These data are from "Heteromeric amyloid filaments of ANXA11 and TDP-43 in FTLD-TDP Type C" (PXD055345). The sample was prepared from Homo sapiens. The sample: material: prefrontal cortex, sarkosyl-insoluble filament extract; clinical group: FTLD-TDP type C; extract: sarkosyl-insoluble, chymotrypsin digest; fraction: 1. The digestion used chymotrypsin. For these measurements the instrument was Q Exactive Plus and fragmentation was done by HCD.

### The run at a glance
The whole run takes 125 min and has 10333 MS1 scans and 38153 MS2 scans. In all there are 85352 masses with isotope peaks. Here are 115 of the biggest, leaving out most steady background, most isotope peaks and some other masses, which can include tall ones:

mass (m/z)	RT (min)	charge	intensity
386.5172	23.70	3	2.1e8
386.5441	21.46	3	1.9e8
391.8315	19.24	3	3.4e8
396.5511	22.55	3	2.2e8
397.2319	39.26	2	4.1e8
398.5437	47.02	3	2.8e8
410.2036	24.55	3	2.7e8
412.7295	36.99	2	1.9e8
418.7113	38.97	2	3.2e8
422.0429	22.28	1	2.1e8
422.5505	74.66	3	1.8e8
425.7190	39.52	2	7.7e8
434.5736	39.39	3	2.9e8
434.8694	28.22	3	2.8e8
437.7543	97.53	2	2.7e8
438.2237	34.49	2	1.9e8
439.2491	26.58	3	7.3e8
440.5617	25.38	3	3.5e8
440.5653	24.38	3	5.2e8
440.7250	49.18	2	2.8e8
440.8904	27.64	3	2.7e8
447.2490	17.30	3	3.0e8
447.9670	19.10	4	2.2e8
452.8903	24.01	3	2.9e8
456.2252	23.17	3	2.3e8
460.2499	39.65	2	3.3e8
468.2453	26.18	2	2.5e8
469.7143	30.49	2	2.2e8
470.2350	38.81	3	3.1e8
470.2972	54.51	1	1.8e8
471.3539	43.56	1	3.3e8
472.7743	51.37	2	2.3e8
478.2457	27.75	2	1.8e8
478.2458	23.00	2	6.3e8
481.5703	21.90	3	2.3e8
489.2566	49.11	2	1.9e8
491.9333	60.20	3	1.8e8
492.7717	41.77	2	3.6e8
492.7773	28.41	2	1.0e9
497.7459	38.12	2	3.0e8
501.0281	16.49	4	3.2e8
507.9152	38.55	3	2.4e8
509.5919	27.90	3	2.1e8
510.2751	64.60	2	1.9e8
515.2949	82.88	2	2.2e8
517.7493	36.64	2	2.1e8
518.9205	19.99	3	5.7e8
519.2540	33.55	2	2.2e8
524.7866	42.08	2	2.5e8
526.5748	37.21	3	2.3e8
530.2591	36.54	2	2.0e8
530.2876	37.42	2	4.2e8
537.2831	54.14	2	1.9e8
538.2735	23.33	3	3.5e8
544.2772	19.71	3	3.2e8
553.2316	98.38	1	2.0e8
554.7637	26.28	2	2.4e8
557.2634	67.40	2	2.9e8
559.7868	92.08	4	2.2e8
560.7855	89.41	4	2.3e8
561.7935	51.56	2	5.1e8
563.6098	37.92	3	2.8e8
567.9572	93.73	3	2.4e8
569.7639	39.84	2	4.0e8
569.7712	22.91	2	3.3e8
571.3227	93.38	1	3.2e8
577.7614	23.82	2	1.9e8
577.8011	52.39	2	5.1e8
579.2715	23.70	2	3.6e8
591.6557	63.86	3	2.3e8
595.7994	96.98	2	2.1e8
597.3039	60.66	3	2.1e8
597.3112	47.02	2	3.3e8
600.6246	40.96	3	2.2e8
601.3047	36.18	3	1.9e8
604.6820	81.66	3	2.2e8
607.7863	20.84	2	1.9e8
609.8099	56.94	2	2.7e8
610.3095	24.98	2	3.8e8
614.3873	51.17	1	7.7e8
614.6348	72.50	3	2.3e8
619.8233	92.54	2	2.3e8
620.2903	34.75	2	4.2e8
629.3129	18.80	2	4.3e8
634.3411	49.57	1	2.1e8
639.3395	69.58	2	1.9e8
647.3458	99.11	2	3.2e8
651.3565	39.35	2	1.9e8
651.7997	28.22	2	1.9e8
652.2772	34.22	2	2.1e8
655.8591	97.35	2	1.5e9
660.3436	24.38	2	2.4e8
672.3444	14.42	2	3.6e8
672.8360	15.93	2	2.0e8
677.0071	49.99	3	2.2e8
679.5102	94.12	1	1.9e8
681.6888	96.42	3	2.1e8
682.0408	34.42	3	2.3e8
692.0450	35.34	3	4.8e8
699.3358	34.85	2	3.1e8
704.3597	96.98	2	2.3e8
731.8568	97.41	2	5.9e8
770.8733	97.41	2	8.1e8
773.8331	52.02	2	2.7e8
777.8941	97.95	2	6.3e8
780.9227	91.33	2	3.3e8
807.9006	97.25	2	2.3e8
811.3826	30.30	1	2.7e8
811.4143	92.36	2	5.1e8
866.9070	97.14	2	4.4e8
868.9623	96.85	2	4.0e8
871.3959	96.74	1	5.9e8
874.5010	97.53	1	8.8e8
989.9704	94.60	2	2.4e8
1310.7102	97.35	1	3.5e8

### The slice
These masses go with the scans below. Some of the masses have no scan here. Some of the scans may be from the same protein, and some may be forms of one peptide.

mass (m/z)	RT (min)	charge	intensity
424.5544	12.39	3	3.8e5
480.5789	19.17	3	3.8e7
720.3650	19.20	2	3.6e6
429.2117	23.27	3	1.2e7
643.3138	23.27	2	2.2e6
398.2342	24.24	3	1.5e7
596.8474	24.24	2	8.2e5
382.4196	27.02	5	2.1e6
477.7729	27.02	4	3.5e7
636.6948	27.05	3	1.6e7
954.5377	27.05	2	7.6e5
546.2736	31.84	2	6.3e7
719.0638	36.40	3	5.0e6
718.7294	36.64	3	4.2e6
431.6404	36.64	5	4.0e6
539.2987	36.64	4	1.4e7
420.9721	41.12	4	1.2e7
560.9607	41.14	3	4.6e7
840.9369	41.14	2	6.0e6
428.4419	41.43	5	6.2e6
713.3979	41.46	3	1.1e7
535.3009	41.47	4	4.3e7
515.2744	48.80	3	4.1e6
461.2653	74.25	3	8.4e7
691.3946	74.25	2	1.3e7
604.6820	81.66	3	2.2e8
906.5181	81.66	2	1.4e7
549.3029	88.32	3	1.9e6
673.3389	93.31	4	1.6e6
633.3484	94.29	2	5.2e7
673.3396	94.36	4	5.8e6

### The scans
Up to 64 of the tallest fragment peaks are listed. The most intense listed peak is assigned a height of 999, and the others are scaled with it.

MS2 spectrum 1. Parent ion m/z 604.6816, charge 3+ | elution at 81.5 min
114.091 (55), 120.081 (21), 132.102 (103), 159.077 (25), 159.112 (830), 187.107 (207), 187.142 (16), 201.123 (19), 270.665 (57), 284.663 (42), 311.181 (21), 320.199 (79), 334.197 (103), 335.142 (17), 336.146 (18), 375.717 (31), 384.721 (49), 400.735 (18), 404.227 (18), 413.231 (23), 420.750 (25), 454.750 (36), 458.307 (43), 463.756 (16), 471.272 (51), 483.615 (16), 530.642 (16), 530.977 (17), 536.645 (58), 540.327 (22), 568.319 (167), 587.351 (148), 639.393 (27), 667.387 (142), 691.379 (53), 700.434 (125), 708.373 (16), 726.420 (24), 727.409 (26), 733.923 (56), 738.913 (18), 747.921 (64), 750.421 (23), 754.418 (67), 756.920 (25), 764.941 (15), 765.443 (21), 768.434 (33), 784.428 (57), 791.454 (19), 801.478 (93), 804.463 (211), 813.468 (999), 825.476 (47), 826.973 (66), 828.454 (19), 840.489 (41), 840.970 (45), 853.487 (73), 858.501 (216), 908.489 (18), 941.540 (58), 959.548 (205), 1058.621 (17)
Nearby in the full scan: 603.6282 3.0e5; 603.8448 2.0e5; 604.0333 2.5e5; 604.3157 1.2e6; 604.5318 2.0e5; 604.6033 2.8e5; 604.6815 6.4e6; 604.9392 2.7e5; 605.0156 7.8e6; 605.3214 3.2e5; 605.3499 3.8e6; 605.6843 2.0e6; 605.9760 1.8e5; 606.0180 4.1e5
Proposed peptide: SVPGRGTVVTGTLERGIL
Conf.: 0.99
Marked peaks: 132.102 = y1 | 458.307 = y4 | 587.351 = y5 | 700.434 = y6 | 801.478 = y7 | 858.501 = y8 | 959.548 = y9 | 1058.621 = y10 | 764.941 = y15^2 | 813.468 = y16^2 | 187.107 = b2 | 754.418 = b8 | 853.487 = b9 | 784.428 = b16^2 | 840.970 = b17^2 | 114.091 = y1-H2O | 840.489 = y8-H2O | 420.750 = y8-H2O^2 | 941.540 = y9-H2O | 471.272 = y9-H2O^2 | 804.463 = y16-H2O^2 | 159.112 = a2 | 726.420 = a8 | 159.077 = internal GT | 201.123 = internal TV | 311.181 = internal PGR | 568.319 = internal PGRGTV | 765.443 = y15^2 isotope

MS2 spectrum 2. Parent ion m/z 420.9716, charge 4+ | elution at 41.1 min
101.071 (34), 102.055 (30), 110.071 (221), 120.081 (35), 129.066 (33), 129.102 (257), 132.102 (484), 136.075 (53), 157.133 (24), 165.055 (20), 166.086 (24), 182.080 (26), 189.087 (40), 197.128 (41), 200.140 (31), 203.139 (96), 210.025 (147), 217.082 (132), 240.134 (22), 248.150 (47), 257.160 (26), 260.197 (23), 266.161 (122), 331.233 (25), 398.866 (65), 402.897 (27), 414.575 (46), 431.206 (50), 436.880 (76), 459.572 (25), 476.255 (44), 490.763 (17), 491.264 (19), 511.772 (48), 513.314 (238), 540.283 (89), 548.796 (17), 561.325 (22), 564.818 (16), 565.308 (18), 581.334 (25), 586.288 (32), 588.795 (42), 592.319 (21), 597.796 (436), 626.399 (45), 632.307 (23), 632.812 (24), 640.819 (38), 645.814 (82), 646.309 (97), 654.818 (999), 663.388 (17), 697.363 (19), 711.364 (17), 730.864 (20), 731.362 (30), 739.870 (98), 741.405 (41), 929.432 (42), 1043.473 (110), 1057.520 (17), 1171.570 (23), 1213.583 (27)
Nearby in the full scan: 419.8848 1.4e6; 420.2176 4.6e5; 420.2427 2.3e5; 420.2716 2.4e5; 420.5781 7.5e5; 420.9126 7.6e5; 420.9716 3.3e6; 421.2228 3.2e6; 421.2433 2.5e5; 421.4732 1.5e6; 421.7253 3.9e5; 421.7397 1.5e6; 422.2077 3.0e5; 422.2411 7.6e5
Proposed peptide: HKSLERAEAGDNLGAL
Conf.: 0.99
Marked peaks: 132.102 = y1 | 203.139 = y2 | 266.161 = b2 | 476.255 = b8^2 | 511.772 = b9^2 | 540.283 = b10^2 | 597.796 = b11^2 | 398.866 = b11^3 | 654.818 = b12^2 | 436.880 = b12^3 | 711.364 = b13^2 | 739.870 = b14^2 | 248.150 = b2-H2O | 588.795 = b11-H2O^2 | 645.814 = b12-H2O^2 | 646.309 = b12-NH3^2 | 730.864 = b14-H2O^2 | 731.362 = b14-NH3^2 | 101.071 = internal AG-CO | 129.066 = internal AG | 102.055 = imm(E) | 110.071 = imm(H)

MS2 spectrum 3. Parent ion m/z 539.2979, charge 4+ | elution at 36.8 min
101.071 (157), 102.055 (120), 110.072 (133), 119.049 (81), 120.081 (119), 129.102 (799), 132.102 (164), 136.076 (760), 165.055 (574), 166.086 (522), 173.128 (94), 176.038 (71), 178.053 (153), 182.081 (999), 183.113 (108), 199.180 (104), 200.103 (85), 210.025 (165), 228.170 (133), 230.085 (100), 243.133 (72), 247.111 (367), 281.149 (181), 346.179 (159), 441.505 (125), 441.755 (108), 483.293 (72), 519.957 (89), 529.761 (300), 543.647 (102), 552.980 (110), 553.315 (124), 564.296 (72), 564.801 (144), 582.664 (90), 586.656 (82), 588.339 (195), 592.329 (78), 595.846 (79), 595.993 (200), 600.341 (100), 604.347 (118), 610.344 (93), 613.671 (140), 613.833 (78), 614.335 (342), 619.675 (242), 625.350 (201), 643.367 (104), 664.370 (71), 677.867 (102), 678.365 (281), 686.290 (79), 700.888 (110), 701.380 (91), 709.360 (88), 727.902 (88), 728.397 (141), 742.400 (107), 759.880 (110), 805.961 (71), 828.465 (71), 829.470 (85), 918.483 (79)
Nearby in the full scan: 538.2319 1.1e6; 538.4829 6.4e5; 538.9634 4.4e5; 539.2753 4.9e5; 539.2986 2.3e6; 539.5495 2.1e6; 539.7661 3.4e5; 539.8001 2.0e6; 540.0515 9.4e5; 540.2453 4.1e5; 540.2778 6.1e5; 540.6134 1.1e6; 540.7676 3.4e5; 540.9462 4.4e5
Proposed peptide: VM[Oxidation]VKPGSIKPHQKVEAQVY
Conf.: 0.90
Marked peaks: 182.081 = y1 | 281.149 = y2 | 247.111 = b2 | 346.179 = b3 | 828.465 = b8 | 595.846 = b11^2 | 582.664 = b16^3 | 625.350 = b17^3 | 183.113 = b2-CH4SO | 553.315 = b5-H2O | 610.344 = b6-H2O | 483.293 = internal PGSIK | 101.071 = imm(Q) | 102.055 = imm(E) | 110.072 = imm(H) | 136.076 = imm(Y)

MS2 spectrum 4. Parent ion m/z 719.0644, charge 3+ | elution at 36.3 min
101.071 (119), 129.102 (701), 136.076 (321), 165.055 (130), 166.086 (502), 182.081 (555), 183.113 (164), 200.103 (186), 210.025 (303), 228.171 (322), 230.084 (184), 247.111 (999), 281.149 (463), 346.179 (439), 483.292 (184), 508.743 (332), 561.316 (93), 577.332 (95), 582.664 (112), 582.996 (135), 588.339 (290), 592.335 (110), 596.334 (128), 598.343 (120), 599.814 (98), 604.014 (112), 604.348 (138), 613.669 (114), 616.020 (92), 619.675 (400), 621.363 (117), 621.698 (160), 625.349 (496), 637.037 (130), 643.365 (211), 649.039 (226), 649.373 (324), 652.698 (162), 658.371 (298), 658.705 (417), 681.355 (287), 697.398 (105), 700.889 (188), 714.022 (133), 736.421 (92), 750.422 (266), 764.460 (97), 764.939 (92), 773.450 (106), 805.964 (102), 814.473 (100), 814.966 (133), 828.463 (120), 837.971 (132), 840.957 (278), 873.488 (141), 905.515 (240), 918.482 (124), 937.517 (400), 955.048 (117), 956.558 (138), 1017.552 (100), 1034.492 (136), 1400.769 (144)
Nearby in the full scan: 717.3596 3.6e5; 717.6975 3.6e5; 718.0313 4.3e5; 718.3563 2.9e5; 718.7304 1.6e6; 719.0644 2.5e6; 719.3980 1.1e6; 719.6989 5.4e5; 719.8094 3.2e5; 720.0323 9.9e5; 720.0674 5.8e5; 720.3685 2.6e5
Proposed peptide: VM[Oxidation]VKPGSIKPHQKVEAQVY via the M+1 peak
Conf.: 0.99
Marked peaks: 182.081 = y1 | 281.149 = y2 | 599.814 = y10^2 | 840.957 = y15^2 | 247.111 = b2 | 346.179 = b3 | 828.463 = b8 | 956.558 = b9 | 773.450 = b14^2 | 837.971 = b15^2 | 873.488 = b16^2 | 937.517 = b17^2 | 183.113 = b2-CH4SO | 764.460 = b8-CH4SO | 764.939 = b14-NH3^2 | 697.398 = prec-CH4SO^3 | 483.292 = internal PGSIK | 101.071 = imm(Q) | 136.076 = imm(Y)

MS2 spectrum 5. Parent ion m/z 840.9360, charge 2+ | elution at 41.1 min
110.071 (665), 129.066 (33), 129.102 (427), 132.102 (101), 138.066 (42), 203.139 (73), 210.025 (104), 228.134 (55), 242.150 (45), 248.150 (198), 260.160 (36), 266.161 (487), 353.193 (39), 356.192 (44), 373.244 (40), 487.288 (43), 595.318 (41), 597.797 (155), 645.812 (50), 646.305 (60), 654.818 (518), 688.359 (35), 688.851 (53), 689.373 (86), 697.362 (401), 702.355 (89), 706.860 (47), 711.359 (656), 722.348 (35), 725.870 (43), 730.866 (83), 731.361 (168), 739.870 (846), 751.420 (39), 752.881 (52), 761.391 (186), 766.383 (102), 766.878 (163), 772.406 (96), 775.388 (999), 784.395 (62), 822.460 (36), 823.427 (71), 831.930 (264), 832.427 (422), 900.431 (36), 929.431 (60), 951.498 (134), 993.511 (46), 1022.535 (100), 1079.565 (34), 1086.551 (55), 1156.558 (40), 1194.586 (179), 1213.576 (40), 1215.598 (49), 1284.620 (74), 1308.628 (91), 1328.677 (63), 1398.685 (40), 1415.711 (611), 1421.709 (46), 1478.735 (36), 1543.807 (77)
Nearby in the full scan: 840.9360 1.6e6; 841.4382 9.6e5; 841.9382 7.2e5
Same neutral mass as scan 2, in a different charge state and at about the same time. The peaks in common include that scan's b2, b11^2, b12^2, b13^2, b14^2, y1 and y2.
Proposed peptide: HKSLERAEAGDNLGAL
Conf.: 0.99
Marked peaks: 132.102 = y1 | 203.139 = y2 | 260.160 = y3 | 373.244 = y4 | 487.288 = y5 | 1086.551 = y11 | 1215.598 = y12 | 1328.677 = y13 | 1415.711 = y14 | 1543.807 = y15 | 772.406 = y15^2 | 266.161 = b2 | 353.193 = b3 | 595.318 = b5 | 751.420 = b6 | 822.460 = b7 | 951.498 = b8 | 1022.535 = b9 | 1079.565 = b10 | 1194.586 = b11 | 597.797 = b11^2 | 1308.628 = b12 | 654.818 = b12^2 | 1421.709 = b13 | 711.359 = b13^2 | 1478.735 = b14 | 739.870 = b14^2 | 775.388 = b15^2 | 242.150 = y3-H2O | 1398.685 = y14-NH3 | 248.150 = b2-H2O | 645.812 = b12-H2O^2 | 646.305 = b12-NH3^2 | 702.355 = b13-H2O^2 | 730.866 = b14-H2O^2 | 731.361 = b14-NH3^2 | 766.383 = b15-H2O^2 | 766.878 = b15-NH3^2 | 831.930 = prec-H2O^2 | 832.427 = prec-NH3^2 | 129.066 = internal AG | 228.134 = internal NL | 356.192 = internal NLGA | 110.071 = imm(H)

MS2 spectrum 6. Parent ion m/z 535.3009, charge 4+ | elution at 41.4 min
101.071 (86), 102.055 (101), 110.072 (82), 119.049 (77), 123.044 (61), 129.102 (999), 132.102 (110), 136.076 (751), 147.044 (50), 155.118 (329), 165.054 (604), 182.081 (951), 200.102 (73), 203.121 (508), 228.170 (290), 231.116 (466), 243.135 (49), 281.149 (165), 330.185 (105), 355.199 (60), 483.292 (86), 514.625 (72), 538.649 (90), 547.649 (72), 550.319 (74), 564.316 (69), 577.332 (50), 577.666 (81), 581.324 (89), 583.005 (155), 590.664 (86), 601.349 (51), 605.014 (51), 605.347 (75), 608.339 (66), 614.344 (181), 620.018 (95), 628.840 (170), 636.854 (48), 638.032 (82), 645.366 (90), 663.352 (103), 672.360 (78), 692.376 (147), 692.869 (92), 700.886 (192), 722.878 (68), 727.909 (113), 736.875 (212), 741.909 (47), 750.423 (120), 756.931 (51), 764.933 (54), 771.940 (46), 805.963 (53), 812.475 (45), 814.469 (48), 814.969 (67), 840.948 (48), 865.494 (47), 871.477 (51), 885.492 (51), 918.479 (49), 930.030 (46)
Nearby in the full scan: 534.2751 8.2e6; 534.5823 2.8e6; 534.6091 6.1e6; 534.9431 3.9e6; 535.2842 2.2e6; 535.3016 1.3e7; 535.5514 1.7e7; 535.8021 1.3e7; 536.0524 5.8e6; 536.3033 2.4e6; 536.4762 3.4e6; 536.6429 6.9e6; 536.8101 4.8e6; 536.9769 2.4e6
Relative to scan 3, this peptide measures about 15.99 Da lighter. Recurring here: that scan's y1 and y2. Moved by the same mass, divided by the ion's charge: scan 3's b2 to 231.116, b3 to 330.185, b8 to 812.475, b16^3 to 577.332, b17^3 to 620.018.
Proposed peptide: VMVKPGSIKPHQKVEAQVY
Conf.: 0.90
Marked peaks: 182.081 = y1 | 281.149 = y2 | 840.948 = y15^2 | 231.116 = b2 | 330.185 = b3 | 812.475 = b8 | 865.494 = b16^2 | 577.332 = b16^3 | 620.018 = b17^3 | 203.121 = a2 | 355.199 = internal PGSI | 483.292 = internal PGSIK | 101.071 = imm(Q) | 102.055 = imm(E) | 110.072 = imm(H) | 136.076 = imm(Y) | 577.666 = b16^3 isotope

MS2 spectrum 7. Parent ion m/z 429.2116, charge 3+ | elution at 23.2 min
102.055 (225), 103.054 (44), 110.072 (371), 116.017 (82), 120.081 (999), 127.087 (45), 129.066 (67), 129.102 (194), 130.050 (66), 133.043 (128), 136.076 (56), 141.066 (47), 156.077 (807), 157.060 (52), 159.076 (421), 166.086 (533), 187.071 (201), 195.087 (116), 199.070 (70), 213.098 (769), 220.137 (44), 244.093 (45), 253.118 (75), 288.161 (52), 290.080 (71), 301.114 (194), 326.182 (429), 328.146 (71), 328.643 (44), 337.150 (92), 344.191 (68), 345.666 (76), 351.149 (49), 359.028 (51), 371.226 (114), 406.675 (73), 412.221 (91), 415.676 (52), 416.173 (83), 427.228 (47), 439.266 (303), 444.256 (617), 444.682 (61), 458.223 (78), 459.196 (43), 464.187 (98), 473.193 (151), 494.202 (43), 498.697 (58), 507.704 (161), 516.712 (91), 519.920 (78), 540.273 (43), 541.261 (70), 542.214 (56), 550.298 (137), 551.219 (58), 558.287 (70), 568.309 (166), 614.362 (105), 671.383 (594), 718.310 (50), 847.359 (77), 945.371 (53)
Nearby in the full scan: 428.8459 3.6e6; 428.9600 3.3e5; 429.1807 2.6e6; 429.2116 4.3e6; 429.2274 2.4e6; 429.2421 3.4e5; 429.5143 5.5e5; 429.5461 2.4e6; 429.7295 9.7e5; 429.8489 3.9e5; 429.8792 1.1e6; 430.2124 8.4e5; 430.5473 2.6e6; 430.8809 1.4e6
Proposed peptide: KKGDEC[Carbamidomethyl]ELLGH
Conf.: 0.99
Marked peaks: 156.077 = y1 | 213.098 = y2 | 326.182 = y3 | 439.266 = y4 | 220.137 = y4^2 | 568.309 = y5 | 129.102 = b2^2 | 558.287 = b5 | 847.359 = b7 | 195.087 = y2-H2O | 550.298 = y5-H2O | 412.221 = b4-NH3 | 540.273 = b5-H2O | 541.261 = b5-NH3 | 351.149 = b6-NH3^2 | 102.055 = imm(E) | 110.072 = imm(H) | 133.043 = imm(C(cam))

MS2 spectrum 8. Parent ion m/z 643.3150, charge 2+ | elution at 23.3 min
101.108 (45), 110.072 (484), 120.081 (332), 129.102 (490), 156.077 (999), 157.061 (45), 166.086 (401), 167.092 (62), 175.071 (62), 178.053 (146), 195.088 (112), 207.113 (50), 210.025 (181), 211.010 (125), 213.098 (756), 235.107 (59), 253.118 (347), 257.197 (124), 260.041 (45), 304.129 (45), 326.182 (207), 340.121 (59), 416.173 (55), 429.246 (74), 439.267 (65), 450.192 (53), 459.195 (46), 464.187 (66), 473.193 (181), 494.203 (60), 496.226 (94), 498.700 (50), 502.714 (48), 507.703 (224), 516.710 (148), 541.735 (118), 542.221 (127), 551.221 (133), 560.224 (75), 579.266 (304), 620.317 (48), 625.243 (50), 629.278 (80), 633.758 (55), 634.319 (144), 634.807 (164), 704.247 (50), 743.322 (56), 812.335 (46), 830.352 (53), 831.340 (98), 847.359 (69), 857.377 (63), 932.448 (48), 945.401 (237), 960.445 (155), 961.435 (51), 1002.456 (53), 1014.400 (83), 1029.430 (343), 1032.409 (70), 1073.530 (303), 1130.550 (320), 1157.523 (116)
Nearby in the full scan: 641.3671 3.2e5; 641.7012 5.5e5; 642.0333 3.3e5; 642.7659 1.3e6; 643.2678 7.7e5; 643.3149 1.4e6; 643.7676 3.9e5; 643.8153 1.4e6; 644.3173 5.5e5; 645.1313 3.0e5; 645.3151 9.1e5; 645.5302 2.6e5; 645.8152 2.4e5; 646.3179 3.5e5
The same neutral mass as scan 7, at another charge and at about the same time. Shared peaks include that scan's b7, y1, y2, y3 and y4.
Proposed peptide: KKGDEC[Carbamidomethyl]ELLGH
Conf.: 0.99
Marked peaks: 156.077 = y1 | 213.098 = y2 | 326.182 = y3 | 439.267 = y4 | 857.377 = y7 | 1029.430 = y9 | 1157.523 = y10 | 579.266 = y10^2 | 257.197 = b2 | 429.246 = b4 | 847.359 = b7 | 960.445 = b8 | 1073.530 = b9 | 1130.550 = b10 | 195.088 = y2-H2O | 101.108 = a1 | 932.448 = a8 | 110.072 = imm(H)

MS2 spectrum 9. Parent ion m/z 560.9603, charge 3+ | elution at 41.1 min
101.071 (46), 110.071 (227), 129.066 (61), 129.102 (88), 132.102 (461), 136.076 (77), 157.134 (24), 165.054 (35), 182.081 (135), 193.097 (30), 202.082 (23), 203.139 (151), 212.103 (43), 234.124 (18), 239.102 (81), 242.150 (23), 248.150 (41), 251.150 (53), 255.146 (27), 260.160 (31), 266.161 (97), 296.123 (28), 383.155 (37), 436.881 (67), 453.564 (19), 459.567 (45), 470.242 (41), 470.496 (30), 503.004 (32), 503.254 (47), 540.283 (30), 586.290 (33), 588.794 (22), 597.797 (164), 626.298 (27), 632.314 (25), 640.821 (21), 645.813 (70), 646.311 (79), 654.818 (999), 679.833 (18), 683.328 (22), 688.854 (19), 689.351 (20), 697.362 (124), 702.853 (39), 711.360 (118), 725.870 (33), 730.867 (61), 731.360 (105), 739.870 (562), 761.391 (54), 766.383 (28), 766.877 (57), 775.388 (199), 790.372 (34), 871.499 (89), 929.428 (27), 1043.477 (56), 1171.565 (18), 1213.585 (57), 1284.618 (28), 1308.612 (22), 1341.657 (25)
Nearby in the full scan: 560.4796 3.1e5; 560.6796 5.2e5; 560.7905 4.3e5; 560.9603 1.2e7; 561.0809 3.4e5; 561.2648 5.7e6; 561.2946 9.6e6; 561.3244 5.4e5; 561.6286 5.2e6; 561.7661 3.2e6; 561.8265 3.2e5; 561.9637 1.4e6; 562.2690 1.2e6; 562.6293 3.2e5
The same neutral mass as scan 5, at another charge and at about the same time. Recurring here: scan 5's b11^2, b12^2, b13^2, b14^2, b15^2, y1, y2 and y3.
Proposed peptide: HKSLERAEAGDNLGAL
Conf.: 0.90
Marked peaks: 132.102 = y1 | 203.139 = y2 | 260.160 = y3 | 266.161 = b2 | 540.283 = b10^2 | 597.797 = b11^2 | 654.818 = b12^2 | 711.360 = b13^2 | 739.870 = b14^2 | 775.388 = b15^2 | 242.150 = y3-H2O | 248.150 = b2-H2O | 503.254 = b9-NH3^2 | 588.794 = b11-H2O^2 | 645.813 = b12-H2O^2 | 646.311 = b12-NH3^2 | 702.853 = b13-NH3^2 | 730.867 = b14-H2O^2 | 731.360 = b14-NH3^2 | 766.383 = b15-H2O^2 | 766.877 = b15-NH3^2 | 101.071 = internal AG-CO | 129.066 = internal AG | 110.071 = imm(H)

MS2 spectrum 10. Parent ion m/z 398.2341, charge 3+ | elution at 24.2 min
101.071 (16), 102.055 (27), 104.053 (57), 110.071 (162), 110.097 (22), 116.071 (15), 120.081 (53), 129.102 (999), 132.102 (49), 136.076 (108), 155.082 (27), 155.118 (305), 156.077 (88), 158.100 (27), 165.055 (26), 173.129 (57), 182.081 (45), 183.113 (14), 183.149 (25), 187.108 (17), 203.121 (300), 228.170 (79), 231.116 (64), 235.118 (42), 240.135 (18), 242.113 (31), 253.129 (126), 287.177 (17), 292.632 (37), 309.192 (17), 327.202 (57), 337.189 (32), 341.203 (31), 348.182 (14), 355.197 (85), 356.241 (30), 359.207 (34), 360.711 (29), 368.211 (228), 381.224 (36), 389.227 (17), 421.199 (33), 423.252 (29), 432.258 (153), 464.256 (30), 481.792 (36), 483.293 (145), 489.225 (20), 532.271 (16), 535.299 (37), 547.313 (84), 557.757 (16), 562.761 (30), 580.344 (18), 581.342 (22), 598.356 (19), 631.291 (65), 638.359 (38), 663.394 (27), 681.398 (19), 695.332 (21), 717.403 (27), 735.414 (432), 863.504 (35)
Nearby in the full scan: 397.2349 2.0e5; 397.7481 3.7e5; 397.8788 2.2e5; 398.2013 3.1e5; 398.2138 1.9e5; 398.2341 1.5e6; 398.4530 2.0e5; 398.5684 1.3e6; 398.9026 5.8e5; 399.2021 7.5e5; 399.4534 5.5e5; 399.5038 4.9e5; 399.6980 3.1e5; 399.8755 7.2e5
Proposed peptide: VMVKPGSIKPH
Conf.: 0.99
Marked peaks: 156.077 = y1 | 253.129 = y2 | 381.224 = y3 | 581.342 = y5 | 638.359 = y6 | 735.414 = y7 | 368.211 = y7^2 | 863.504 = y8 | 432.258 = y8^2 | 481.792 = y9^2 | 547.313 = y10^2 | 231.116 = b2 | 235.118 = y2-H2O | 717.403 = y7-H2O | 359.207 = y7-H2O^2 | 423.252 = y8-H2O^2 | 203.121 = a2 | 155.082 = internal PG | 228.170 = internal VK | 242.113 = internal PGS | 355.197 = internal PGSI | 483.293 = internal PGSIK | 580.344 = internal PGSIKP | 104.053 = imm(M) | 110.071 = imm(H)

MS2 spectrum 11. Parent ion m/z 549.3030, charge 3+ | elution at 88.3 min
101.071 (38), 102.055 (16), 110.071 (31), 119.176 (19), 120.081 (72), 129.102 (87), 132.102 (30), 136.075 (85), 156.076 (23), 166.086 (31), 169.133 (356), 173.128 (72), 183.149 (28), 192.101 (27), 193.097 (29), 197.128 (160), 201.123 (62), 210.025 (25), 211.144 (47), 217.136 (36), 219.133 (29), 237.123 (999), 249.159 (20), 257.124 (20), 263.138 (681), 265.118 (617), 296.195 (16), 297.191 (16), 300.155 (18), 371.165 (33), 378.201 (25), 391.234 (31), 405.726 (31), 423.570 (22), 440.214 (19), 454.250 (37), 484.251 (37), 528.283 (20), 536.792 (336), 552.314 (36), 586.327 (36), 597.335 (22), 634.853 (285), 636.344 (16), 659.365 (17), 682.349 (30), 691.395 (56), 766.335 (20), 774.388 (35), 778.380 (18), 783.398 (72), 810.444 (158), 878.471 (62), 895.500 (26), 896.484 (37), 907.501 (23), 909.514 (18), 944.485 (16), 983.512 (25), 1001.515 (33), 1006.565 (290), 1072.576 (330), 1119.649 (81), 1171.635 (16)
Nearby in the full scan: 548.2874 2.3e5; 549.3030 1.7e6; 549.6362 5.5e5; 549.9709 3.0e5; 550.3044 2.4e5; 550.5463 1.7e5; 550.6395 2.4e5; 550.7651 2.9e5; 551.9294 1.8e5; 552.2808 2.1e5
Proposed peptide: TYIPVPARDLEKPF
Conf.: 0.99
Marked peaks: 166.086 = y1 | 263.138 = y2 | 391.234 = y3 | 1072.576 = y9 | 536.792 = y9^2 | 1171.635 = y10 | 586.327 = y10^2 | 634.853 = y11^2 | 423.570 = y11^3 | 691.395 = y12^2 | 265.118 = b2 | 378.201 = b3 | 528.283 = y9-NH3^2 | 237.123 = a2 | 169.133 = internal PV-CO | 183.149 = internal IP-CO | 197.128 = internal PV | 211.144 = internal IP | 636.344 = internal PVPARD | 682.349 = internal PARDLE | 102.055 = imm(E) | 120.081 = imm(F) | 136.075 = imm(Y)

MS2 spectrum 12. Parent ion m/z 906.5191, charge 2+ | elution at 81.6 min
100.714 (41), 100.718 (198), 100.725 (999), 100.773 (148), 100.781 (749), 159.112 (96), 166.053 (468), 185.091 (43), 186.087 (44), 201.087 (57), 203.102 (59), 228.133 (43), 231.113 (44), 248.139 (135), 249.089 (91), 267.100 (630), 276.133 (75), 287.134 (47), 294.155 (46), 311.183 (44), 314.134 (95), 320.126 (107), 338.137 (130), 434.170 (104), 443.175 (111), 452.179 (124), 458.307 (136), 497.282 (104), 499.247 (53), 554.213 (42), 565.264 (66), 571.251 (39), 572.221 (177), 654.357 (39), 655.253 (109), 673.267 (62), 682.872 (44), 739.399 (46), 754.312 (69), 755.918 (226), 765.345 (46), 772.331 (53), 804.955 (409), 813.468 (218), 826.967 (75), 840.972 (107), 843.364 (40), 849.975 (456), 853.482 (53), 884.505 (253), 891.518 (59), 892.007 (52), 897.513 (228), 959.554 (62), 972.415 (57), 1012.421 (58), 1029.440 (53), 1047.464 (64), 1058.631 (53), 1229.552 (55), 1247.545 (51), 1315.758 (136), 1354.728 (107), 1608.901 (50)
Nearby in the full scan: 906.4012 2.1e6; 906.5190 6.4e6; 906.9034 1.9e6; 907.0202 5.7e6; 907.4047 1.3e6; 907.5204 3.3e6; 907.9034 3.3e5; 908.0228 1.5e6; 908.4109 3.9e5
Same neutral mass as scan 1, in a different charge state and at about the same time. Shared peaks include scan 1's b9, b17^2, y4, y9 and y16^2.
Proposed peptide: SVPGRGTVVTGTLERGIL
Conf.: 0.90
Marked peaks: 458.307 = y4 | 959.554 = y9 | 1315.758 = y13 | 813.468 = y16^2 | 497.282 = b5 | 853.482 = b9 | 1354.728 = b14 | 755.918 = b15^2 | 840.972 = b17^2 | 1608.901 = y16-NH3 | 804.955 = y16-NH3^2 | 159.112 = a2 | 897.513 = prec-H2O^2 | 311.183 = internal PGR

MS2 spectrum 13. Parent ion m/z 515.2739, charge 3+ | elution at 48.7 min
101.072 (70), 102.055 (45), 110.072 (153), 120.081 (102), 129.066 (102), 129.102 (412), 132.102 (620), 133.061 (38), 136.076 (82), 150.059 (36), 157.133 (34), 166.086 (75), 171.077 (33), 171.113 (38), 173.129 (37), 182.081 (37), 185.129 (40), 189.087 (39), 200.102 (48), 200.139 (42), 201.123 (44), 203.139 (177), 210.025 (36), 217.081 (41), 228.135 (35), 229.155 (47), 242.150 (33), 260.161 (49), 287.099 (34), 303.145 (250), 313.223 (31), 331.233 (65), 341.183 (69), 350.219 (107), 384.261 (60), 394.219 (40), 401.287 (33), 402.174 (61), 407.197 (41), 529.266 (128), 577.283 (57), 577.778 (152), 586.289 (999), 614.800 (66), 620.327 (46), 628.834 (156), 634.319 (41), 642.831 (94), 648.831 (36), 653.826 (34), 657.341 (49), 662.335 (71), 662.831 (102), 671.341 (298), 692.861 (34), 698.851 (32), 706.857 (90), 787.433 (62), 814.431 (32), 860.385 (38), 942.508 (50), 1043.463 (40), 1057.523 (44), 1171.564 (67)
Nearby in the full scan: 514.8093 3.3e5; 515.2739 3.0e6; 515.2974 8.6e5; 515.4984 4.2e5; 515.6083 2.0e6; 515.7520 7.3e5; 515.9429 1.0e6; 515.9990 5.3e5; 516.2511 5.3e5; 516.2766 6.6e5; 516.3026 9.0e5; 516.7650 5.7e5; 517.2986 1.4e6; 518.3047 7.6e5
Relative to scan 2, the neutral mass is about 137.06 Da lighter. The peaks in common include that scan's y1 and y2. Shifted by that mass, divided by the ion's charge: scan 2's b11^2 to 529.266 (b10^2 here), b12^2 to 586.289 (b11^2 here), b13^2 to 642.831 (b12^2 here), b14^2 to 671.341 (b13^2 here).
Proposed peptide: KSLERAEAGDNLGAL
Conf.: 0.99
Marked peaks: 132.102 = y1 | 203.139 = y2 | 260.161 = y3 | 814.431 = b7 | 942.508 = b9 | 1057.523 = b10 | 529.266 = b10^2 | 1171.564 = b11 | 586.289 = b11^2 | 642.831 = b12^2 | 671.341 = b13^2 | 706.857 = b14^2 | 185.129 = y2-H2O | 242.150 = y3-H2O | 577.283 = b11-H2O^2 | 577.778 = b11-NH3^2 | 634.319 = b12-NH3^2 | 662.335 = b13-H2O^2 | 662.831 = b13-NH3^2 | 101.072 = internal AG-CO | 129.066 = internal AG | 171.113 = internal LG | 173.129 = internal SL-CO | 200.139 = internal NL-CO | 201.123 = internal SL | 228.135 = internal NL | 287.099 = internal GDN | 102.055 = imm(E)

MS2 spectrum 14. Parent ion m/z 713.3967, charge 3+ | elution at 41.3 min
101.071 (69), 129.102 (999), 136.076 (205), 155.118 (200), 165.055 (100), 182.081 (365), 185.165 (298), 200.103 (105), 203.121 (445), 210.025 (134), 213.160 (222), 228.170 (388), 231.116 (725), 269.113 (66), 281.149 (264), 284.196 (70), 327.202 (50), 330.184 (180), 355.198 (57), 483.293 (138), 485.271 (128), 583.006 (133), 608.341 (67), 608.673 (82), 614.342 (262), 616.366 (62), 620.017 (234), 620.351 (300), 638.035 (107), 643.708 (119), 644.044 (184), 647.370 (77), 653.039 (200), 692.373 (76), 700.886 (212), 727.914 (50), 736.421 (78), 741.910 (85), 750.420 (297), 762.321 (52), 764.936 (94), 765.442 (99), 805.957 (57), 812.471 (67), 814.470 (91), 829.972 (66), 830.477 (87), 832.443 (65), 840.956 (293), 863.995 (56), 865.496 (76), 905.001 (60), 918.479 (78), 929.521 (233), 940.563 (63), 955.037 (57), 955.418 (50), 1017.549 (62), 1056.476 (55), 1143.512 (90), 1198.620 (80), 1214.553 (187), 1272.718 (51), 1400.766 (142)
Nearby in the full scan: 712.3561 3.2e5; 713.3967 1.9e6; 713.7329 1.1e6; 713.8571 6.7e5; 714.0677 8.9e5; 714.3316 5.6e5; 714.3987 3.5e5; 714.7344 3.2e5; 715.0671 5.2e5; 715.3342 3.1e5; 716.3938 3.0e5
The same neutral mass as scan 6, in a different charge state and at about the same time. Recurring here: that scan's b2, b3, b8, b16^2, y1, y2 and y15^2.
Proposed peptide: VMVKPGSIKPHQKVEAQVY
Conf.: 0.99
Marked peaks: 182.081 = y1 | 281.149 = y2 | 1198.620 = y10 | 840.956 = y15^2 | 905.001 = y16^2 | 231.116 = b2 | 330.184 = b3 | 812.471 = b8 | 940.563 = b9 | 829.972 = b15^2 | 865.496 = b16^2 | 929.521 = b17^2 | 832.443 = y15-NH3^2 | 203.121 = a2 | 355.198 = internal PGSI | 483.293 = internal PGSIK | 485.271 = internal QKVE | 101.071 = imm(Q) | 136.076 = imm(Y) | 830.477 = b15^2 isotope

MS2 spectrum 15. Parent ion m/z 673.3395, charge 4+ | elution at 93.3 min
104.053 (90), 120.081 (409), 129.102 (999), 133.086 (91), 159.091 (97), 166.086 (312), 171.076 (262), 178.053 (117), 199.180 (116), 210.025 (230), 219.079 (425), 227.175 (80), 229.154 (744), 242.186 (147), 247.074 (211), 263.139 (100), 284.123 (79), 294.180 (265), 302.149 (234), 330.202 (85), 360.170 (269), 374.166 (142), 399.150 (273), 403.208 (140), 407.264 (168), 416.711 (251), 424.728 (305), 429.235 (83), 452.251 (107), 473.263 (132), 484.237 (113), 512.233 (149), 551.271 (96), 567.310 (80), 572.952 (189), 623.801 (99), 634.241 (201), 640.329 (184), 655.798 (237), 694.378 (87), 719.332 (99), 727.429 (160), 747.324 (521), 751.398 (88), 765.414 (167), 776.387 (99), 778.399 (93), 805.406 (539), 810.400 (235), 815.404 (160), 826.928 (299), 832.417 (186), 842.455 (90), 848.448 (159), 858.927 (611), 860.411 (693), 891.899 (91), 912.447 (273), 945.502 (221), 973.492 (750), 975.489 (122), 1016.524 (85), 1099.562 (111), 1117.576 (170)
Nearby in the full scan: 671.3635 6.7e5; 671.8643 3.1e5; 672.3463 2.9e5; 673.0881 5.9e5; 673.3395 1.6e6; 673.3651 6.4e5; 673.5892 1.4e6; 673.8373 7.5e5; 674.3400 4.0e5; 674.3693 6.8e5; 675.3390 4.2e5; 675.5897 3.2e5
Proposed peptide: DMAC[Carbamidomethyl]RIILPPEKELAM[Oxidation]PGEDLKF via the M+1 peak
Conf.: 0.90
Marked peaks: 166.086 = y1 | 294.180 = y2 | 407.264 = y3 | 805.406 = y7 | 403.208 = y7^2 | 810.400 = y14^2 | 858.927 = y15^2 | 572.952 = y15^3 | 247.074 = b2 | 634.241 = b5 | 747.324 = b6 | 374.166 = b6^2 | 860.411 = b7 | 973.492 = b8 | 778.399 = y14-CH4SO^2 | 826.928 = y15-CH4SO^2 | 219.079 = a2 | 719.332 = a6 | 832.417 = a7 | 945.502 = a8 | 199.180 = internal II-CO | 227.175 = internal II | 242.186 = internal LK | 284.123 = internal PGE | 399.150 = internal PGED | 452.251 = internal PPEK | 484.237 = internal PEKE | 512.233 = internal PGEDL | 640.329 = internal PGEDLK | 694.378 = internal PPEKEL | 104.053 = imm(M) | 120.081 = imm(F)

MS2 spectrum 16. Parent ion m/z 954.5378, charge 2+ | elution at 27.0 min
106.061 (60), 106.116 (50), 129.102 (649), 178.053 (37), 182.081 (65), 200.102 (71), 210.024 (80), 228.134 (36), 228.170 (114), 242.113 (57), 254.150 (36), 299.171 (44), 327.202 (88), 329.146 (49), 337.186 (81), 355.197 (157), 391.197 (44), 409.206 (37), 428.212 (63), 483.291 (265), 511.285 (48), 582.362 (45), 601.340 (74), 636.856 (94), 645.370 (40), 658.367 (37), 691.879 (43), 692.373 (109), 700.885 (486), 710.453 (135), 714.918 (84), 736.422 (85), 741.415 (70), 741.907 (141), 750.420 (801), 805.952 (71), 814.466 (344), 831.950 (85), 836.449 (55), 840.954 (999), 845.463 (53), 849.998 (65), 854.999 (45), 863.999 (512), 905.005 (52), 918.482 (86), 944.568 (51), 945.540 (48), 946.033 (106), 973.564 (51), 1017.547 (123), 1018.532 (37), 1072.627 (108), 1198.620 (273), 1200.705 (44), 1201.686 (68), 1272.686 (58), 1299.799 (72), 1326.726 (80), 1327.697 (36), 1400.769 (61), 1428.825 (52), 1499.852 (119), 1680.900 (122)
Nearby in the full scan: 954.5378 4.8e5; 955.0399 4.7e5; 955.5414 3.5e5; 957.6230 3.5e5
Compared with scan 14, the neutral mass is about 230.11 Da lighter. Recurring here: that scan's y1, y10, y15^2 and y16^2. Shifted by that mass, divided by the ion's charge: scan 14's b8 to 582.362 (b6 here), b9 to 710.453 (b7 here), b15^2 to 714.918 (b13^2 here), b17^2 to 814.466 (b15^2 here).
Proposed peptide: VKPGSIKPHQKVEAQVY
Conf.: 0.99
Marked peaks: 182.081 = y1 | 409.206 = y3 | 836.449 = y7 | 1198.620 = y10 | 1326.726 = y11 | 1680.900 = y15 | 840.954 = y15^2 | 905.005 = y16^2 | 228.170 = b2 | 582.362 = b6 | 710.453 = b7 | 944.568 = b9 | 1072.627 = b10 | 1200.705 = b11 | 1299.799 = b12 | 1428.825 = b13 | 714.918 = b13^2 | 1499.852 = b14 | 814.466 = b15^2 | 863.999 = b16^2 | 391.197 = y3-H2O | 831.950 = y15-H2O^2 | 805.952 = b15-NH3^2 | 854.999 = b16-H2O^2 | 945.540 = prec-H2O^2 | 946.033 = prec-NH3^2 | 200.102 = internal AQ | 228.134 = internal QV | 242.113 = internal PGS | 299.171 = internal AQV | 329.146 = internal EAQ | 355.197 = internal PGSI | 428.212 = internal VEAQ | 483.291 = internal PGSIK

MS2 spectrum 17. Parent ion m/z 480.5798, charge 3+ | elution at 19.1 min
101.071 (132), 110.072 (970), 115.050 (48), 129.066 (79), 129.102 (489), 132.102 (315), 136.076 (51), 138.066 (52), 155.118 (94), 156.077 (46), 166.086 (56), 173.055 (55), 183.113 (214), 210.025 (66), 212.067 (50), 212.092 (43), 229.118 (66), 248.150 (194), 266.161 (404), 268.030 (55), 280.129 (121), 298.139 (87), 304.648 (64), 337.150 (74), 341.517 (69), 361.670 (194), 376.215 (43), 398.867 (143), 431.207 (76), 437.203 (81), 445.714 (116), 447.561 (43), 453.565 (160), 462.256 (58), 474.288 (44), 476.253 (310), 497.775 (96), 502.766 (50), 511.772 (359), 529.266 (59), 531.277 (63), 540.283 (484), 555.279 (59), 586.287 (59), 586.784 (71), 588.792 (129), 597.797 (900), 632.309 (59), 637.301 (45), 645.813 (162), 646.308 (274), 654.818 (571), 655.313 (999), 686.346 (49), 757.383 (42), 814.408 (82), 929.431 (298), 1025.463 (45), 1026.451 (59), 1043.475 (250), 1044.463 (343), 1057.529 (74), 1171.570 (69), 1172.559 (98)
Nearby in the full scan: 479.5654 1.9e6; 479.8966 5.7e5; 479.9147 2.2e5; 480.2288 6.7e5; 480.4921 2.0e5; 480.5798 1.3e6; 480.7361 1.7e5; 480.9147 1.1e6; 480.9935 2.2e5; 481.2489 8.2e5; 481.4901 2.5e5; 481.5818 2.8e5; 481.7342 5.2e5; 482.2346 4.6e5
Compared with scan 2, this peptide measures about 241.14 Da lighter. The peaks in common include scan 2's b2, b8^2, b9^2, b10^2, b11^2, b12^2 and y1.
Proposed peptide: HKSLERAEAGDNL
Conf.: 0.99
Marked peaks: 132.102 = y1 | 266.161 = b2 | 376.215 = b6^2 | 476.253 = b8^2 | 511.772 = b9^2 | 540.283 = b10^2 | 597.797 = b11^2 | 654.818 = b12^2 | 229.118 = y2-NH3 | 248.150 = b2-H2O | 502.766 = b9-H2O^2 | 531.277 = b10-H2O^2 | 588.792 = b11-H2O^2 | 645.813 = b12-H2O^2 | 646.308 = b12-NH3^2 | 101.071 = internal AG-CO | 129.066 = internal AG | 173.055 = internal GD | 110.072 = imm(H)

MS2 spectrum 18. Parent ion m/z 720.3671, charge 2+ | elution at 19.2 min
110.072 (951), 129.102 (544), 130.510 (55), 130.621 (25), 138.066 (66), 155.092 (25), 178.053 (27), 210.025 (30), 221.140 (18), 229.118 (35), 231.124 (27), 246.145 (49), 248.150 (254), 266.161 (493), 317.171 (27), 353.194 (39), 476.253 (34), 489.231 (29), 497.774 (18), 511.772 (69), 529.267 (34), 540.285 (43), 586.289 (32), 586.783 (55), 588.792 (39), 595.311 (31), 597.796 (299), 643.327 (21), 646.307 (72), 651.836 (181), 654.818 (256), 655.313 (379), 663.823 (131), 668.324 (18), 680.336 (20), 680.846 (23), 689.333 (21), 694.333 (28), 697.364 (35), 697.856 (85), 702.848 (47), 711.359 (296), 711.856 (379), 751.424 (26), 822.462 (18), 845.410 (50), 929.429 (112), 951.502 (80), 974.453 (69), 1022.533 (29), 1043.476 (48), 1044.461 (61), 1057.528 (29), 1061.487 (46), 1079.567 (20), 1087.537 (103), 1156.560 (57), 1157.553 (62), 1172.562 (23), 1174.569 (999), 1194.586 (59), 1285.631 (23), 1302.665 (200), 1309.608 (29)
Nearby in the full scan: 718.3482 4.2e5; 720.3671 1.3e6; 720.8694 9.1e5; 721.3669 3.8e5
Same neutral mass as scan 17, at another charge and at about the same time. Recurring here: that scan's b2, b8^2, b9^2, b10^2, b11^2 and b12^2.
Proposed peptide: HKSLERAEAGDNL
Conf.: 0.99
Marked peaks: 246.145 = y2 | 489.231 = y5 | 845.410 = y8 | 974.453 = y9 | 1087.537 = y10 | 1174.569 = y11 | 1302.665 = y12 | 651.836 = y12^2 | 266.161 = b2 | 353.194 = b3 | 751.424 = b6 | 822.462 = b7 | 951.502 = b8 | 476.253 = b8^2 | 1022.533 = b9 | 511.772 = b9^2 | 1079.567 = b10 | 540.285 = b10^2 | 1194.586 = b11 | 597.796 = b11^2 | 654.818 = b12^2 | 229.118 = y2-NH3 | 1156.560 = y11-H2O | 1157.553 = y11-NH3 | 1285.631 = y12-NH3 | 643.327 = y12-NH3^2 | 248.150 = b2-H2O | 588.792 = b11-H2O^2 | 646.307 = b12-NH3^2 | 711.359 = prec-H2O^2 | 711.856 = prec-NH3^2 | 110.072 = imm(H)

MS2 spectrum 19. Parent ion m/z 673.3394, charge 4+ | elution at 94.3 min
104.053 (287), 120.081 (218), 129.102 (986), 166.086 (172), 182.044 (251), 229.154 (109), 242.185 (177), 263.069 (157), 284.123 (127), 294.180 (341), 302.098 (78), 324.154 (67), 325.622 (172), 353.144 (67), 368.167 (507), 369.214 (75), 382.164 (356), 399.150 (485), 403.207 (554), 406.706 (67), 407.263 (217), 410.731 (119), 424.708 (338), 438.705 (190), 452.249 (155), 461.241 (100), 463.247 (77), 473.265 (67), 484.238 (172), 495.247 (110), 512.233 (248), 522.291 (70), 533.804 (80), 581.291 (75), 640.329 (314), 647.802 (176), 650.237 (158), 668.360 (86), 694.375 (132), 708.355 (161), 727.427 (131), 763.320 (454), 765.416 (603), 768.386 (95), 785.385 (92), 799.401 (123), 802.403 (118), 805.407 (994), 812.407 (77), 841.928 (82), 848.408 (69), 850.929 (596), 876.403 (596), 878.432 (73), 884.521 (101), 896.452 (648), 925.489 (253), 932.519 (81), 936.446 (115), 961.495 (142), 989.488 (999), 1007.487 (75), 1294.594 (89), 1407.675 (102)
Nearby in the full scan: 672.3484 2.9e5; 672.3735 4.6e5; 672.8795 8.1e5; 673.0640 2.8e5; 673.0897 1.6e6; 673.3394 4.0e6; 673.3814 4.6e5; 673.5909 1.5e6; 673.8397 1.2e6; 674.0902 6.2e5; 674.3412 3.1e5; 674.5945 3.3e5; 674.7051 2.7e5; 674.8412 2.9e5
Proposed peptide: DM[Oxidation]AC[Carbamidomethyl]RIILPPEKELAMPGEDLKF via the M+1 peak
Conf.: 0.99
Marked peaks: 166.086 = y1 | 294.180 = y2 | 407.263 = y3 | 522.291 = y4 | 708.355 = y6 | 805.407 = y7 | 403.207 = y7^2 | 936.446 = y8 | 1007.487 = y9 | 802.403 = y14^2 | 850.929 = y15^2 | 263.069 = b2 | 650.237 = b5 | 325.622 = b5^2 | 763.320 = b6 | 382.164 = b6^2 | 876.403 = b7 | 438.705 = b7^2 | 989.488 = b8 | 495.247 = b8^2 | 785.385 = b13^2 | 841.928 = b14^2 | 812.407 = b7-CH4SO | 925.489 = b8-CH4SO | 848.408 = a7 | 961.495 = a8 | 242.185 = internal LK | 284.123 = internal PGE | 302.098 = internal GED | 324.154 = internal PPE | 399.150 = internal PGED | 452.249 = internal PPEK | 484.238 = internal PEKE | 512.233 = internal PGEDL | 581.291 = internal PPEKE | 640.329 = internal PGEDLK | 668.360 = internal PEKELA | 694.375 = internal PPEKEL | 104.053 = imm(M) | 120.081 = imm(F)

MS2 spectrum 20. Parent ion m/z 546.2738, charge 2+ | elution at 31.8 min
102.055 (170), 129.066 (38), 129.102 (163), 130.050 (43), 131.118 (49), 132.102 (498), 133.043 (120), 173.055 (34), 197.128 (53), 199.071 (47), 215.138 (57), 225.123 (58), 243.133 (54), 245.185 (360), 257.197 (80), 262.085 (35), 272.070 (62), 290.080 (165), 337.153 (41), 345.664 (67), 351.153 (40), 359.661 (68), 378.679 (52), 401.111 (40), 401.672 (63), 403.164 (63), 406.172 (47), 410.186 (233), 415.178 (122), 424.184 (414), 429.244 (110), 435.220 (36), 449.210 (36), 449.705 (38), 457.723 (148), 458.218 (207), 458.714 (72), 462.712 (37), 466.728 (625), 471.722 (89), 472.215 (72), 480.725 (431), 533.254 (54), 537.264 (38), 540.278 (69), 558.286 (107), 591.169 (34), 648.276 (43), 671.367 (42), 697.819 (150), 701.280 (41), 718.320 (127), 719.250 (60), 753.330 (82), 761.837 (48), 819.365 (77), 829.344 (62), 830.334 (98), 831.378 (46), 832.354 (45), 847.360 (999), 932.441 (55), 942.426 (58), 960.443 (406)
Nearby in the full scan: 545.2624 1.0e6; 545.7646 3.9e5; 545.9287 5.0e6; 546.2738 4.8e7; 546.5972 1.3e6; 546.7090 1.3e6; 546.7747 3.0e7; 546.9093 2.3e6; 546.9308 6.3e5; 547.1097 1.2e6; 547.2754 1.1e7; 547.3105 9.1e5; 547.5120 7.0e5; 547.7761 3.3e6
Relative to scan 7, this peptide measures about 194.08 Da lighter. Shared peaks include that scan's b5 and b7. Shifted by that mass: that scan's y3 to 132.102 (y1 here), y4 to 245.185 (y2 here).
Proposed peptide: KKGDEC[Carbamidomethyl]ELL
Conf.: 0.99
Marked peaks: 132.102 = y1 | 245.185 = y2 | 257.197 = b2 | 429.244 = b4 | 558.286 = b5 | 718.320 = b6 | 359.661 = b6^2 | 847.360 = b7 | 424.184 = b7^2 | 960.443 = b8 | 480.725 = b8^2 | 540.278 = b5-H2O | 351.153 = b6-NH3^2 | 829.344 = b7-H2O | 830.334 = b7-NH3 | 415.178 = b7-H2O^2 | 942.426 = b8-H2O | 471.722 = b8-H2O^2 | 472.215 = b8-NH3^2 | 819.365 = a7 | 537.264 = prec-H2O^2 | 173.055 = internal GD | 215.138 = internal EL-CO | 225.123 = internal EL-H2O | 243.133 = internal EL | 262.085 = internal EC[Carbamidomethyl]-CO | 272.070 = internal EC[Carbamidomethyl]-H2O | 290.080 = internal EC[Carbamidomethyl] | 403.164 = internal C[Carbamidomethyl]EL | 102.055 = imm(E) | 133.043 = imm(C(cam))

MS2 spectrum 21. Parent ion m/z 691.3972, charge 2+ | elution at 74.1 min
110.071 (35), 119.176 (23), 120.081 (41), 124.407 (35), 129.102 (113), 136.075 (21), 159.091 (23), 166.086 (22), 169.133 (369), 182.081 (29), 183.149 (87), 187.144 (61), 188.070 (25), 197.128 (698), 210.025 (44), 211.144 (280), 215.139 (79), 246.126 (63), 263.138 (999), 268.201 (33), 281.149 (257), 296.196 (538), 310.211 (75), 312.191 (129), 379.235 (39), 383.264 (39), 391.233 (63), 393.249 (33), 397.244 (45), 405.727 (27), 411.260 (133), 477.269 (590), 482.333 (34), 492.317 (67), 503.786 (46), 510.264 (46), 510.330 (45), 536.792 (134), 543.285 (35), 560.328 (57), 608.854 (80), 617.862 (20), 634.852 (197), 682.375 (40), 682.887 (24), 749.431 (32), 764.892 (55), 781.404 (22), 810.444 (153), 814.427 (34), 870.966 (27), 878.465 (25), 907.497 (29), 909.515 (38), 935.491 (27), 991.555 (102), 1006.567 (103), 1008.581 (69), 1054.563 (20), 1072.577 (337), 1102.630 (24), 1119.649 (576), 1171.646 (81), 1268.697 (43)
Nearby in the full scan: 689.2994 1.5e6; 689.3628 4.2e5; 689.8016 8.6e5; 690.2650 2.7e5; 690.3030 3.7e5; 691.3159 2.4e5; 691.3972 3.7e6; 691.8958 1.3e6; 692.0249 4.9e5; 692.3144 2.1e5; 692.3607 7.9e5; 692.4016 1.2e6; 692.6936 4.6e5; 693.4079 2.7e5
Relative to scan 11, this peptide measures about 264.11 Da lighter. Shared peaks include that scan's y1, y2, y3, y9, y9^2, y10 and y11^2.
Proposed peptide: IPVPARDLEKPF
Conf.: 0.98
Marked peaks: 166.086 = y1 | 263.138 = y2 | 391.233 = y3 | 1072.577 = y9 | 536.792 = y9^2 | 1171.646 = y10 | 1268.697 = y11 | 634.852 = y11^2 | 211.144 = b2 | 310.211 = b3 | 749.431 = b7 | 991.555 = b9 | 1119.649 = b10 | 560.328 = b10^2 | 608.854 = b11^2 | 1054.563 = y9-H2O | 1102.630 = b10-NH3 | 183.149 = a2 | 682.887 = prec-NH3^2 | 169.133 = internal PV-CO | 197.128 = internal PV | 120.081 = imm(F)

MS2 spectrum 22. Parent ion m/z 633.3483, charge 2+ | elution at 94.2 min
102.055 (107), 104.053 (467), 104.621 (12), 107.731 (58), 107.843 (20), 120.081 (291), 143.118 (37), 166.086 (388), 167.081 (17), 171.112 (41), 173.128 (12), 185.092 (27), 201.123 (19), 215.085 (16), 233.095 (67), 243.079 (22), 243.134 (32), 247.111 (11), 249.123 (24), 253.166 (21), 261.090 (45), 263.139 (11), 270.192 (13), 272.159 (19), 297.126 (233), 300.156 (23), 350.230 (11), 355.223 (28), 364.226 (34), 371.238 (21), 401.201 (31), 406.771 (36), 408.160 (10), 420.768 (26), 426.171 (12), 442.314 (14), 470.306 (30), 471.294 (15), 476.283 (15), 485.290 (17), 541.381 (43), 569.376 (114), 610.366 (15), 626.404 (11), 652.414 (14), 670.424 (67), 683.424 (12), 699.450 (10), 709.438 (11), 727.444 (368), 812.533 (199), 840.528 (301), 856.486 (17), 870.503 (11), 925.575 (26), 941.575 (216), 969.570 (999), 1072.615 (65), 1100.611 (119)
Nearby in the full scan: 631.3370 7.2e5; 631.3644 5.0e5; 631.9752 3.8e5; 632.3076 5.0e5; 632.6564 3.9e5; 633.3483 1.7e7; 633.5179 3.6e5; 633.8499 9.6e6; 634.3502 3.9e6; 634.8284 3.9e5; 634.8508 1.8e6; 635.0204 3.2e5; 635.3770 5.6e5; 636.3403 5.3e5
Proposed peptide: IRTVVTGIEMF
Conf.: 0.99
Marked peaks: 166.086 = y1 | 297.126 = y2 | 426.171 = y3 | 270.192 = b2 | 371.238 = b3 | 470.306 = b4 | 569.376 = b5 | 670.424 = b6 | 727.444 = b7 | 364.226 = b7^2 | 840.528 = b8 | 420.768 = b8^2 | 969.570 = b9 | 485.290 = b9^2 | 1100.611 = b10 | 408.160 = y3-H2O | 253.166 = b2-NH3 | 652.414 = b6-H2O | 709.438 = b7-H2O | 355.223 = b7-H2O^2 | 476.283 = b9-H2O^2 | 442.314 = a4 | 541.381 = a5 | 699.450 = a7 | 812.533 = a8 | 941.575 = a9 | 1072.615 = a10 | 143.118 = internal GI-CO | 171.112 = internal GI | 173.128 = internal TV-CO | 201.123 = internal TV | 233.095 = internal EM-CO | 243.079 = internal EM-H2O | 243.134 = internal IE | 261.090 = internal EM | 272.159 = internal TGI | 300.156 = internal GIE | 401.201 = internal TGIE | 102.055 = imm(E) | 104.053 = imm(M) | 120.081 = imm(F)

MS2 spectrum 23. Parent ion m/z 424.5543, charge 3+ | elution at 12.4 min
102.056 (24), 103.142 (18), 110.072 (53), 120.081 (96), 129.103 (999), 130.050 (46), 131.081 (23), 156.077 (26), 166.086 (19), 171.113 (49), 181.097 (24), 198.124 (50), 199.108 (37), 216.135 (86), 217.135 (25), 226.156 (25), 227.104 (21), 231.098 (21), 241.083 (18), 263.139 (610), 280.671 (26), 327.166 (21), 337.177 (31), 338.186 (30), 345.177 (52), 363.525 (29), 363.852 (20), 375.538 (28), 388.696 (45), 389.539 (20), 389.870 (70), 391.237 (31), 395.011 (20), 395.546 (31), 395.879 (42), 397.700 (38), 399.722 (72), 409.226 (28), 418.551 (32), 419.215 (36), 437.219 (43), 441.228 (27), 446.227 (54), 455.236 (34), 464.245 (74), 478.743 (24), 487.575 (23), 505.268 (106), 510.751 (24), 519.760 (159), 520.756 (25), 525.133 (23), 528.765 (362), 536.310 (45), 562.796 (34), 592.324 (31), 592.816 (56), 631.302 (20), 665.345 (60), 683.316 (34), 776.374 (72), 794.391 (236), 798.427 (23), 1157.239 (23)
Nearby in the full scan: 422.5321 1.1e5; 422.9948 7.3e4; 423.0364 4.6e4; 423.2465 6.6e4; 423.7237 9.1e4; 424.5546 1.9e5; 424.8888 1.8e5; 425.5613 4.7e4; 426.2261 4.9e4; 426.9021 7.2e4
Proposed peptide: SKEEGGRHKPF
Conf.: 0.99
Marked peaks: 166.086 = y1 | 263.139 = y2 | 391.237 = y3 | 399.722 = y7^2 | 464.245 = y8^2 | 528.765 = y9^2 | 592.816 = y10^2 | 395.546 = y10^3 | 216.135 = b2 | 345.177 = b3 | 505.268 = b9^2 | 455.236 = y8-H2O^2 | 519.760 = y9-H2O^2 | 198.124 = b2-H2O | 199.108 = b2-NH3 | 327.166 = b3-H2O | 418.551 = prec-H2O^3 | 226.156 = internal KP | 102.056 = imm(E) | 110.072 = imm(H) | 120.081 = imm(F) | 395.879 = y10^3 isotope

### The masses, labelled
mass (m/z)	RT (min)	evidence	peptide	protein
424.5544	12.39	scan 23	SKEEGGRHKPF	TUFM
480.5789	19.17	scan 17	HKSLERAEAGDNL	TUFM
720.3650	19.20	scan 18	HKSLERAEAGDNL	TUFM
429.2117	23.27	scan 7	KKGDEC[Carbamidomethyl]ELLGH	TUFM
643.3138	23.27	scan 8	KKGDEC[Carbamidomethyl]ELLGH	TUFM
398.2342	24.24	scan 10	VMVKPGSIKPH	TUFM
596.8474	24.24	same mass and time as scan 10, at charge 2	VMVKPGSIKPH	TUFM
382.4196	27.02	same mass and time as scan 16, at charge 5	VKPGSIKPHQKVEAQVY	TUFM
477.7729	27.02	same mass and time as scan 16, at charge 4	VKPGSIKPHQKVEAQVY	TUFM
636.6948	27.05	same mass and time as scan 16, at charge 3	VKPGSIKPHQKVEAQVY	TUFM
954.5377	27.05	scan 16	VKPGSIKPHQKVEAQVY	TUFM
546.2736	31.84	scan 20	KKGDEC[Carbamidomethyl]ELL	TUFM
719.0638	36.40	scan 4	VM[Oxidation]VKPGSIKPHQKVEAQVY via the M+1 peak	TUFM
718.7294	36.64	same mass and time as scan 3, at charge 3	VM[Oxidation]VKPGSIKPHQKVEAQVY	TUFM
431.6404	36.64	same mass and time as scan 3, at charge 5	VM[Oxidation]VKPGSIKPHQKVEAQVY	TUFM
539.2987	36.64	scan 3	VM[Oxidation]VKPGSIKPHQKVEAQVY	TUFM
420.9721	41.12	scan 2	HKSLERAEAGDNLGAL	TUFM
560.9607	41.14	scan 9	HKSLERAEAGDNLGAL	TUFM
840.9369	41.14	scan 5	HKSLERAEAGDNLGAL	TUFM
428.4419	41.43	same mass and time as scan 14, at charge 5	VMVKPGSIKPHQKVEAQVY	TUFM
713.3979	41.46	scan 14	VMVKPGSIKPHQKVEAQVY	TUFM
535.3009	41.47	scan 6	VMVKPGSIKPHQKVEAQVY	TUFM
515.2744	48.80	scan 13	KSLERAEAGDNLGAL	TUFM
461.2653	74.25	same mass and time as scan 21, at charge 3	IPVPARDLEKPF	TUFM
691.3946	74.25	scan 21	IPVPARDLEKPF	TUFM
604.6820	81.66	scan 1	SVPGRGTVVTGTLERGIL	TUFM
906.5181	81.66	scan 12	SVPGRGTVVTGTLERGIL	TUFM
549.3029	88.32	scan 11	TYIPVPARDLEKPF	TUFM
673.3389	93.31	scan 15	DMAC[Carbamidomethyl]RIILPPEKELAM[Oxidation]PGEDLKF via the M+1 peak	TUFM
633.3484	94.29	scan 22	IRTVVTGIEMF	TUFM
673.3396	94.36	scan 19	DM[Oxidation]AC[Carbamidomethyl]RIILPPEKELAMPGEDLKF via the M+1 peak	TUFM

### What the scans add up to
- Scans 1, 2, 3, 4, 5, 6, 7, 8, 9, 10, 11, 12, 13, 14, 15, 16, 17, 18, 19, 20, 21, 22 and 23: 14 peptides of Elongation factor Tu, mitochondrial (TUFM, P49411). These scans cover residues 248-261, 270-298, 302-328, 342-360, 363-373 and 387-409 of its 455 residues.